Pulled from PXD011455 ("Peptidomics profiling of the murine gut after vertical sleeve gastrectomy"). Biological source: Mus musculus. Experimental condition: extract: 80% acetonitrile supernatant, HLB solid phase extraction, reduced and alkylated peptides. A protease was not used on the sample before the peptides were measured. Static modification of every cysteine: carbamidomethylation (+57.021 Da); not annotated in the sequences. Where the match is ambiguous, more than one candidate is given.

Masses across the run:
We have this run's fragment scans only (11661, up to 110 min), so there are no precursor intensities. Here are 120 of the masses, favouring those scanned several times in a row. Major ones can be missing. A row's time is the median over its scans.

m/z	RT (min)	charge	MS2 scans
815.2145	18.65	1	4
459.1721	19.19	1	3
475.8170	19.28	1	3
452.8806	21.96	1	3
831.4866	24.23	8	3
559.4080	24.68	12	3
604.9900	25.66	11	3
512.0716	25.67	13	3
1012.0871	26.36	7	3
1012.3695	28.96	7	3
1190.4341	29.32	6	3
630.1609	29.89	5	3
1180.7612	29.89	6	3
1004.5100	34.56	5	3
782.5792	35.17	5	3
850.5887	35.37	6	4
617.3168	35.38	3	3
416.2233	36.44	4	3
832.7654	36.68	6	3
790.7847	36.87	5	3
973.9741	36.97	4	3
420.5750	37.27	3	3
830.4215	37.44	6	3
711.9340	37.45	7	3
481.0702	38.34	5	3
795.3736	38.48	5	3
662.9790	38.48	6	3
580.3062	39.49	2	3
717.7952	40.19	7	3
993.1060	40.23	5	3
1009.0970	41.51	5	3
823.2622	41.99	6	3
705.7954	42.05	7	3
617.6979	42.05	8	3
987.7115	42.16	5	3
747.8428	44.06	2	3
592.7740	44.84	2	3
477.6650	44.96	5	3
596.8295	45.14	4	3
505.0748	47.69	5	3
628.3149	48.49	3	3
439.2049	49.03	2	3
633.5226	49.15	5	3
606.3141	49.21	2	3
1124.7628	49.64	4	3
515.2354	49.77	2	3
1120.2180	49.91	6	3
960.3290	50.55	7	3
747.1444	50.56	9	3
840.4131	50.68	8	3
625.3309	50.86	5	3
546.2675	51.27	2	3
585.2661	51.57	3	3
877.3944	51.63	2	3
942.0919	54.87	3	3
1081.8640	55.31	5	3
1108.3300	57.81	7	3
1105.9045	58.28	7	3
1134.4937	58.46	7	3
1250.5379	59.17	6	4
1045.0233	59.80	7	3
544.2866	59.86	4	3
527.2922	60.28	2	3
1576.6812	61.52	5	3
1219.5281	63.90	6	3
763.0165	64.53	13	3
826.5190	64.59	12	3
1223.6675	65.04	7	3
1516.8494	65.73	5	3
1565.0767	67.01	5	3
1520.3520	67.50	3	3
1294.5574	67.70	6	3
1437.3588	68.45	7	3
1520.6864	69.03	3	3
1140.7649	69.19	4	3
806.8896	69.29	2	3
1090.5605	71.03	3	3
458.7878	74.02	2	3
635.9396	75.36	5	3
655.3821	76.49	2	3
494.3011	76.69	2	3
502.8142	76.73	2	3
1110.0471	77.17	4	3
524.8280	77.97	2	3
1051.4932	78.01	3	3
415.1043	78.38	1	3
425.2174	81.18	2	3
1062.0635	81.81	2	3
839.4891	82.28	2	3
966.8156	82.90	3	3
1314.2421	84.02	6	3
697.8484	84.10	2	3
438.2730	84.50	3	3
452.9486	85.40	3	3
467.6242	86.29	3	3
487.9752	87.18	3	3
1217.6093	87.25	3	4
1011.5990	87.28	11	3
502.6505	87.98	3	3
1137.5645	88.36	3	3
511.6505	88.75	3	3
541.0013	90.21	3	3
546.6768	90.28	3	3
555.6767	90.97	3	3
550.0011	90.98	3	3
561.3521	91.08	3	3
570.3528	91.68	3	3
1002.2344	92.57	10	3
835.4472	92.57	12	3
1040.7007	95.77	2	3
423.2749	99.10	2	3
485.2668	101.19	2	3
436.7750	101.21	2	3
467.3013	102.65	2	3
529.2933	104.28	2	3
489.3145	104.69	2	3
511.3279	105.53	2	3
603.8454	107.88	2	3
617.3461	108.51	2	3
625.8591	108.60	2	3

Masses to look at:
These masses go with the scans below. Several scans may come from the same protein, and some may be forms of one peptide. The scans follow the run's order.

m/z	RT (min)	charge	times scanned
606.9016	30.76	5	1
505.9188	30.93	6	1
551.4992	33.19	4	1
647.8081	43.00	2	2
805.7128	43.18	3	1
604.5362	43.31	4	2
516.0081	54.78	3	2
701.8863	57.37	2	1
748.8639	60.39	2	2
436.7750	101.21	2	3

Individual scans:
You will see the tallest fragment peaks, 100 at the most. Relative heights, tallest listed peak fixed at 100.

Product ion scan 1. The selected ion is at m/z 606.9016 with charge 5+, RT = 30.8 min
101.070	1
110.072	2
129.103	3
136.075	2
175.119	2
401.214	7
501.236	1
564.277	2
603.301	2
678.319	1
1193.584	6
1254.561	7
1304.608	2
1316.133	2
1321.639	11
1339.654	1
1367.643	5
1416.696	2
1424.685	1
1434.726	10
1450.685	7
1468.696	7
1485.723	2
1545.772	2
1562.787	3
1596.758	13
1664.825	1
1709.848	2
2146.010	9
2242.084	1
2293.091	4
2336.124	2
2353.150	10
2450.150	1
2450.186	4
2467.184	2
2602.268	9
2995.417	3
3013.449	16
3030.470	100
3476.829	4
Candidates, best first:
1) SGERLCHREEITQLQCRAKNYPER	0.90
Peak assignments:
- 175.12: y1
- 401.21: y3
- 564.28: y4
- 678.32: y5
- 1193.58: y9
- 1321.64: y10
- 1434.73: y11
- 1562.79: y12
- 1254.56: b10
- 1367.64: b11
- 1468.70: b12
- 1596.76: b13
- 1709.85: b14
- 2353.15: b19
- 2467.18: b20
- 1304.61: y10-NH3
- 1416.70: y11-H2O
- 1545.77: y12-NH3
- 1450.69: b12-H2O
- 2336.12: b19-NH3
- 2450.19: b20-NH3
- 1339.65: a11
- 603.30: parent-H2O^5
- 3030.47: parent
- 101.07: imm. Q
- 110.07: imm. H
- 136.08: imm. Y

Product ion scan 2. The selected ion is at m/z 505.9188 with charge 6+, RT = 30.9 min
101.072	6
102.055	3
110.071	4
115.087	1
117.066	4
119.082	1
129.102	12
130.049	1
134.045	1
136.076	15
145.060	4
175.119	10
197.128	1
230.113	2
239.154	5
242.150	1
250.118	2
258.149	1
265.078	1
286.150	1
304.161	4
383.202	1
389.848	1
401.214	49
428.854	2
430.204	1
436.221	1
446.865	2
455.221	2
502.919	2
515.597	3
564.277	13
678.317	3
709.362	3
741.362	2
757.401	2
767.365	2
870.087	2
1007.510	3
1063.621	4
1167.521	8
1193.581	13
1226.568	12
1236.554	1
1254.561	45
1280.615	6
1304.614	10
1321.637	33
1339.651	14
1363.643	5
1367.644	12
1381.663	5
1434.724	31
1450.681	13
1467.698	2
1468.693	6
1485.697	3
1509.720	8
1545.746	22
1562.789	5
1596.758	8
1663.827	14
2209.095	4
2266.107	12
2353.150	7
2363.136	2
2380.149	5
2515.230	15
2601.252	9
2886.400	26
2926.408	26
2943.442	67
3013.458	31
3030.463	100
The same neutral mass as scan 1, in a different charge state and at about the same time. The peaks in common include that scan's y1, y3, y4, y5, y9, y10, y11 and y12.
Candidates, best first:
1) SGERLCHREEITQLQCRAKNYPER	0.99
Peak assignments:
- 175.12: y1
- 304.16: y2
- 401.21: y3
- 564.28: y4
- 678.32: y5
- 1193.58: y9
- 1321.64: y10
- 1434.72: y11
- 1562.79: y12
- 1663.83: y13
- 2601.25: y20
- 2886.40: y22
- 2943.44: y23
- 145.06: b2
- 430.20: b4
- 1254.56: b10
- 1367.64: b11
- 1468.69: b12
- 1596.76: b13
- 2353.15: b19
- 286.15: y2-H2O
- 383.20: y3-H2O
- 1304.61: y10-NH3
- 1545.75: y12-NH3
- 2926.41: y23-NH3
- 1236.55: b10-H2O
- 1450.68: b12-H2O
- 117.07: a2
- 1226.57: a10
- 1339.65: a11
- 502.92: parent-H2O^6
- 3030.46: parent
- 230.11: TQ internal
- 242.15: QL internal
- 101.07: imm. Q
- 102.06: imm. E
- 110.07: imm. H
- 136.08: imm. Y

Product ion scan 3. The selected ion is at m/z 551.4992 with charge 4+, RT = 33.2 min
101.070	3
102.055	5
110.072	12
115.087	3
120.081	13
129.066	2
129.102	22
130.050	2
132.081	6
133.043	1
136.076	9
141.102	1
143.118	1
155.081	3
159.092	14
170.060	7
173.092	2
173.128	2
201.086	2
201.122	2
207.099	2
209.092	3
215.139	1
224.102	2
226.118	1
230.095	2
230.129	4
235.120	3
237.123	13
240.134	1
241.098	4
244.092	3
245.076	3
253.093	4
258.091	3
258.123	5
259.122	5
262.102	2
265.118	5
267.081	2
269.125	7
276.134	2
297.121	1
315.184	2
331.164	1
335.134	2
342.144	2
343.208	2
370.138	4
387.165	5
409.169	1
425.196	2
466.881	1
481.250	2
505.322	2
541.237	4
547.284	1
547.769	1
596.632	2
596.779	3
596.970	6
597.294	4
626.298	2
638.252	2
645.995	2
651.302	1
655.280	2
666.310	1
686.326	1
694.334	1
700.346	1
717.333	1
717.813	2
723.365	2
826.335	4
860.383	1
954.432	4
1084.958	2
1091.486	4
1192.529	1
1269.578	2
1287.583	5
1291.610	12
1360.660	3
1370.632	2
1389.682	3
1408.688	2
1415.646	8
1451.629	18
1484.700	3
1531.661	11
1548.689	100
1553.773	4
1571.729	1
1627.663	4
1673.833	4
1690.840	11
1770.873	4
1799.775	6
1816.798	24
Candidates, best first:
1) WAEPGNPCVTHKCEKFQD	0.99
Peak assignments:
- 262.10: y2
- 409.17: y3
- 666.31: y5
- 826.34: y6
- 954.43: y7
- 1091.49: y8
- 1192.53: y9
- 596.78: y9++
- 1291.61: y10
- 1451.63: y11
- 1548.69: y12
- 860.38: y14++
- 1816.80: y15
- 258.12: b2
- 387.17: b3
- 541.24: b5
- 655.28: b6
- 244.09: y2-H2O
- 245.08: y2-NH3
- 717.81: y11-NH3++
- 1531.66: y12-NH3
- 1799.78: y15-NH3
- 638.25: b6-NH3
- 230.13: a2
- 155.08: PG internal
- 173.09: AE-CO internal
- 173.13: VT-CO internal
- 201.09: AE internal
- 201.12: VT internal
- 230.10: PC-CO internal
- 258.09: PC internal
- 269.13: PGN internal
- 276.13: FQ internal
- 101.07: imm. Q
- 102.06: imm. E
- 110.07: imm. H
- 120.08: imm. F
- 133.04: imm. C(cam)
- 159.09: imm. W

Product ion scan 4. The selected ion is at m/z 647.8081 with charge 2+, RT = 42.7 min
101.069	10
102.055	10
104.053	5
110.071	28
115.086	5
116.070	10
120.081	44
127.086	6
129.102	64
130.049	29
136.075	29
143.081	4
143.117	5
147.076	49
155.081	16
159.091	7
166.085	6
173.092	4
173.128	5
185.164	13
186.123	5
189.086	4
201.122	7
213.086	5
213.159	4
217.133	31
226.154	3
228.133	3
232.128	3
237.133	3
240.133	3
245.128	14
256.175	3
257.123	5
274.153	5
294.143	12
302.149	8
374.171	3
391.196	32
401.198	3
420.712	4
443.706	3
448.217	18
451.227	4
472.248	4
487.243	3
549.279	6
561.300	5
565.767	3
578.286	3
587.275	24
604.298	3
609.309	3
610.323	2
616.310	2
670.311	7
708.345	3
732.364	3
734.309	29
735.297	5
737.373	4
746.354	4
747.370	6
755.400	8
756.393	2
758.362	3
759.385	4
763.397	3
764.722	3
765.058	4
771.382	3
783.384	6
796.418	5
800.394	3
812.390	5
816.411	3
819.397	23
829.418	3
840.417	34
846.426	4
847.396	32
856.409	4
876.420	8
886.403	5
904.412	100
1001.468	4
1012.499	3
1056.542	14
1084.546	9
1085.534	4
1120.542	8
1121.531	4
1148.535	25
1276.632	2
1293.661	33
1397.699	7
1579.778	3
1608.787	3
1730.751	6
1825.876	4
Candidates, best first:
1) RVSEDM[Oxidation]LGPFQ	0.99
Peak assignments:
- 147.08: y1
- 294.14: y2
- 391.20: y3
- 448.22: y4
- 561.30: y5
- 256.18: b2
- 472.25: b4
- 587.28: b5
- 734.31: b6
- 847.40: b7
- 904.41: b8
- 1001.47: b9
- 1148.54: b10
- 130.05: y1-NH3
- 374.17: y3-NH3
- 670.31: b6-CH4SO
- 840.42: b8-CH4SO
- 886.40: b8-H2O
- 443.71: b8-H2O++
- 565.77: b10-H2O++
- 819.40: a7
- 876.42: a8
- 1120.54: a10
- 127.09: GP-CO internal
- 155.08: GP internal
- 217.13: PF-CO internal
- 245.13: PF internal
- 302.15: GPF internal
- 101.07: imm. Q
- 102.06: imm. E
- 104.05: imm. M
- 120.08: imm. F

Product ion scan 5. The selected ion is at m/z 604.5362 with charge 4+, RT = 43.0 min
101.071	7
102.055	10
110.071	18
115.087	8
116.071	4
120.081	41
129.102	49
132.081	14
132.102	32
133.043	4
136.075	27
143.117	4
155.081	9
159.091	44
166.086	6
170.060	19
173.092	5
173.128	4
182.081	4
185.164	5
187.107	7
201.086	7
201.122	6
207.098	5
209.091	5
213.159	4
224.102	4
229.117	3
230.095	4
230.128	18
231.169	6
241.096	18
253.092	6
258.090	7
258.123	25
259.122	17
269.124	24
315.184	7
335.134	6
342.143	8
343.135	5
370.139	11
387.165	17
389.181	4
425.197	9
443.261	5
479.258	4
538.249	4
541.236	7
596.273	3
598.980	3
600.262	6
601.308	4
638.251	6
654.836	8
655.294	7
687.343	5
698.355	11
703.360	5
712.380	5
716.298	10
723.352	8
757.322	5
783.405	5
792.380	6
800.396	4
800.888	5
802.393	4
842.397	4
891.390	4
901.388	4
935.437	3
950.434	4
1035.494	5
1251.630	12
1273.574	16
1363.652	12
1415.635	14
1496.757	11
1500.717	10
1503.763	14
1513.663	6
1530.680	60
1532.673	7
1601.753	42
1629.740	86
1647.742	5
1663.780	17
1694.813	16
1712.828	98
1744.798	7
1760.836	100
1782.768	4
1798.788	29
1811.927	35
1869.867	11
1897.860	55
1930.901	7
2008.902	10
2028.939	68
Relative to scan 3, this peptide measures about 212.15 Da heavier. Shared peaks include that scan's b2, b3, b5 and b6. Moved by the same mass: scan 3's y10 to 1503.76 (y12 here), y11 to 1663.78 (y13 here), y12 to 1760.84 (y14 here), y15 to 2028.94 (y17 here).
Candidates, best first:
1) WAEPGNPCVTHKCEKFQDVL	0.90
Peak assignments:
- 132.10: y1
- 231.17: y2
- 1503.76: y12
- 1663.78: y13
- 1760.84: y14
- 2028.94: y17
- 258.12: b2
- 387.17: b3
- 541.24: b5
- 655.29: b6
- 213.16: y2-H2O
- 638.25: b6-NH3
- 230.13: a2
- 269.12: PGN internal
- 101.07: imm. Q
- 102.06: imm. E
- 110.07: imm. H
- 120.08: imm. F
- 133.04: imm. C(cam)
- 159.09: imm. W

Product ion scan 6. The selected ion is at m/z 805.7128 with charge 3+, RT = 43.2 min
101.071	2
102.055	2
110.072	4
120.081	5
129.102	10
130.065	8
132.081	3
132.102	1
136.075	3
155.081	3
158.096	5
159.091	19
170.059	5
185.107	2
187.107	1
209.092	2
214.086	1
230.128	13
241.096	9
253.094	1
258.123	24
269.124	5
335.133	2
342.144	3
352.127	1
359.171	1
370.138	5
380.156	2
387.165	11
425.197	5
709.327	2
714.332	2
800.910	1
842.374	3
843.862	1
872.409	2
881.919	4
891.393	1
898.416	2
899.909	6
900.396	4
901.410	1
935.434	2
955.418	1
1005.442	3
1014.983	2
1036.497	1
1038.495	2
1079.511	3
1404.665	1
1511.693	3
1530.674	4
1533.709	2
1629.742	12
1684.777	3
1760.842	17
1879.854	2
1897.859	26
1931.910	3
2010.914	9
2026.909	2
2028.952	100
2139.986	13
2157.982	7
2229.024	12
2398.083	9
Same neutral mass as scan 5, at another charge and at about the same time. The peaks in common include scan 5's b2, b3, y1, y14 and y17.
Candidates, best first:
1) WAEPGNPCVTHKCEKFQDVL	0.90
Peak assignments:
- 132.10: y1
- 1038.50: y8
- 1760.84: y14
- 1931.91: y16
- 2028.95: y17
- 1014.98: y17++
- 2157.98: y18
- 1079.51: y18++
- 2229.02: y19
- 258.12: b2
- 387.17: b3
- 872.41: y14-NH3++
- 2139.99: y18-H2O
- 230.13: a2
- 359.17: a3
- 155.08: PG internal
- 269.12: PGN internal
- 101.07: imm. Q
- 102.06: imm. E
- 110.07: imm. H
- 120.08: imm. F
- 159.09: imm. W

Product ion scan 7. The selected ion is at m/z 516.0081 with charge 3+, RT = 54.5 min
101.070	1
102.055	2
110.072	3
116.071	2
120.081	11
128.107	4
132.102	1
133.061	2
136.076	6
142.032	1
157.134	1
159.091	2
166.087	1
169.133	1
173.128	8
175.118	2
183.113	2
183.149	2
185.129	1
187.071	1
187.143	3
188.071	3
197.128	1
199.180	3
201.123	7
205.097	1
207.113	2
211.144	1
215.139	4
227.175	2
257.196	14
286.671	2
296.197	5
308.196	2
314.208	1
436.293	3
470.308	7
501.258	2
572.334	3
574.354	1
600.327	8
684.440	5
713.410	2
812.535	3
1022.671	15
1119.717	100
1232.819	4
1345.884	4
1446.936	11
Candidates, best first:
1) VTIIPPLKTIPVVR	0.99
Peak assignments:
- 175.12: y1
- 470.31: y4
- 684.44: y6
- 812.54: y7
- 1022.67: y9
- 1119.72: y10
- 1232.82: y11
- 1345.88: y12
- 1446.94: y13
- 201.12: b2
- 314.21: b3
- 183.11: b2-H2O
- 296.20: b3-H2O
- 173.13: a2
- 169.13: PV-CO internal
- 183.15: IP-CO internal
- 187.14: TI-CO internal
- 197.13: PV internal
- 199.18: II-CO internal
- 211.14: IP internal
- 215.14: TI internal
- 227.18: II internal
- 308.20: IPP internal
- 436.29: PPLK internal

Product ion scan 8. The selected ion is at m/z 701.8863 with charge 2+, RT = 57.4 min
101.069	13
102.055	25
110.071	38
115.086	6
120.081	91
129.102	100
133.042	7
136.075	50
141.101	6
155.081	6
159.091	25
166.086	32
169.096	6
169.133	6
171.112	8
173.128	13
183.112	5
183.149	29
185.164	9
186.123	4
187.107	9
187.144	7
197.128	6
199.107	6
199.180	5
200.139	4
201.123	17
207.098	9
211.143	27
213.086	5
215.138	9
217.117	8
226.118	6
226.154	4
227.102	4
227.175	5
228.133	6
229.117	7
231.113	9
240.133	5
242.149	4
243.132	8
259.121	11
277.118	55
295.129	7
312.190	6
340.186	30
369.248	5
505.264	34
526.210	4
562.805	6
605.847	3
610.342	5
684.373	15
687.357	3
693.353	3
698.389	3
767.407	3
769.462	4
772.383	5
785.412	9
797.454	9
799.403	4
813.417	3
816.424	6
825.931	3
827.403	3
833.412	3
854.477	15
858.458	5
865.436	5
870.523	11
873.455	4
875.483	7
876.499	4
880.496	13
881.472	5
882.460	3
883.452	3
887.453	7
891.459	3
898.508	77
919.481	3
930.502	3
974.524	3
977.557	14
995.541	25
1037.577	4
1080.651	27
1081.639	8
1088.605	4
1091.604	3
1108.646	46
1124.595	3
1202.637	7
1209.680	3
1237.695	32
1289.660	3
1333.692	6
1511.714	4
Candidates, best first:
1) LSNNVRLTPLEF	0.99
Peak assignments:
- 166.09: y1
- 295.13: y2
- 505.26: y4
- 875.48: y7
- 1088.61: y9
- 1202.64: y10
- 1289.66: y11
- 201.12: b2
- 684.37: b6
- 797.45: b7
- 898.51: b8
- 1108.65: b10
- 1237.70: b11
- 277.12: y2-H2O
- 858.46: y7-NH3
- 183.11: b2-H2O
- 880.50: b8-H2O
- 881.47: b8-NH3
- 977.56: b9-H2O
- 1091.60: b10-NH3
- 610.34: b11-H2O++
- 173.13: a2
- 769.46: a7
- 1080.65: a10
- 312.19: LTP internal
- 340.19: PLE internal
- 102.06: imm. E
- 120.08: imm. F

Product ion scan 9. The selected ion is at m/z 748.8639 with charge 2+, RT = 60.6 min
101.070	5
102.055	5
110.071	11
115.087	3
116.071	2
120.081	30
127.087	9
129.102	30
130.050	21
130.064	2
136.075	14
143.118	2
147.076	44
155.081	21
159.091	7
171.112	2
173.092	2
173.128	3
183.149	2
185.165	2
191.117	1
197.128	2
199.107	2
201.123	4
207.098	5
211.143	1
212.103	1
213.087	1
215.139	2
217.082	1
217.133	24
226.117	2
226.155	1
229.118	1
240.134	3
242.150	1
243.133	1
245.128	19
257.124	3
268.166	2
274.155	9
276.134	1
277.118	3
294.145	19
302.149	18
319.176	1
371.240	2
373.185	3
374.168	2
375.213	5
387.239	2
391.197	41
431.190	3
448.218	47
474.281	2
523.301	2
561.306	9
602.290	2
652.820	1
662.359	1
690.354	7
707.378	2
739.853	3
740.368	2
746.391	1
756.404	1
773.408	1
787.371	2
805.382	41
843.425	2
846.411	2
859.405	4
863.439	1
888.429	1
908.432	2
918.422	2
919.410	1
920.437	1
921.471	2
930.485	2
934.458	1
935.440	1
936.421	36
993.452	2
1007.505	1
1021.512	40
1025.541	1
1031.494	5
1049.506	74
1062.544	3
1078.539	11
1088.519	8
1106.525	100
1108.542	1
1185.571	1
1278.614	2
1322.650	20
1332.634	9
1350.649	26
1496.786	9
Compared with scan 4, the neutral mass is about 202.11 Da heavier. Recurring here: that scan's y1, y2, y3 and y4. Shifted by that mass: that scan's b6 to 936.42 (b8 here), b7 to 1049.51 (b9 here), b8 to 1106.53 (b10 here), b10 to 1350.65 (b12 here).
Candidates, best first:
1) AFRVSEDMLGPFQ	0.95
Peak assignments:
- 147.08: y1
- 294.15: y2
- 391.20: y3
- 448.22: y4
- 1278.61: y11
- 375.21: b3
- 474.28: b4
- 690.35: b6
- 805.38: b7
- 936.42: b8
- 1049.51: b9
- 1106.53: b10
- 602.29: b11++
- 1350.65: b12
- 130.05: y1-NH3
- 276.13: y2-H2O
- 277.12: y2-NH3
- 373.19: y3-H2O
- 374.17: y3-NH3
- 431.19: y4-NH3
- 787.37: b7-H2O
- 1031.49: b9-H2O
- 1088.52: b10-H2O
- 1185.57: b11-H2O
- 1332.63: b12-H2O
- 191.12: a2
- 662.36: a6
- 908.43: a8
- 1021.51: a9
- 1078.54: a10
- 1322.65: a12
- 739.85: parent-H2O++
- 127.09: GP-CO internal
- 143.12: LG-CO internal
- 155.08: GP internal
- 171.11: LG internal
- 217.08: SE internal
- 217.13: PF-CO internal
- 245.13: PF internal
- 268.17: LGP internal
- 302.15: GPF internal
- 101.07: imm. Q
- 102.06: imm. E
- 120.08: imm. F

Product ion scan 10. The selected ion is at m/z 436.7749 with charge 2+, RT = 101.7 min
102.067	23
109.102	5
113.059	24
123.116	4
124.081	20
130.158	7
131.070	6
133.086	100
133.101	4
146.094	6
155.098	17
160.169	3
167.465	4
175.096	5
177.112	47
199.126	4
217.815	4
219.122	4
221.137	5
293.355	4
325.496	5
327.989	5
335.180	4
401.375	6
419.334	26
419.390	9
Candidates, best first: no peptide assigned

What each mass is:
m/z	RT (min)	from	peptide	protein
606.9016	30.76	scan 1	SGERLCHREEITQLQCRAKNYPER	Muc5ac
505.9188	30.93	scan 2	SGERLCHREEITQLQCRAKNYPER	Muc5ac
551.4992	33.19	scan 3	WAEPGNPCVTHKCEKFQD	Muc5ac
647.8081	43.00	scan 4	RVSEDM[Oxidation]LGPFQ	Muc5ac
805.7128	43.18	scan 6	WAEPGNPCVTHKCEKFQDVL	Muc5ac
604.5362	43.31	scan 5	WAEPGNPCVTHKCEKFQDVL	Muc5ac
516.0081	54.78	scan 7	VTIIPPLKTIPVVR	Muc5ac
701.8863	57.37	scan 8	LSNNVRLTPLEF	Muc5ac
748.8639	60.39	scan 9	AFRVSEDMLGPFQ	Muc5ac
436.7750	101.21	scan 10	unlabelled	-

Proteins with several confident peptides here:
- Scans 1, 2, 3, 4, 5, 6, 7, 8 and 9: 7 peptides of Mucin-2 (Muc5ac, E9QAQ8). These scans cover residues 56-69, 223-234, 1794-1817, 3270-3289 and 3443-3455 of its 3455 residues.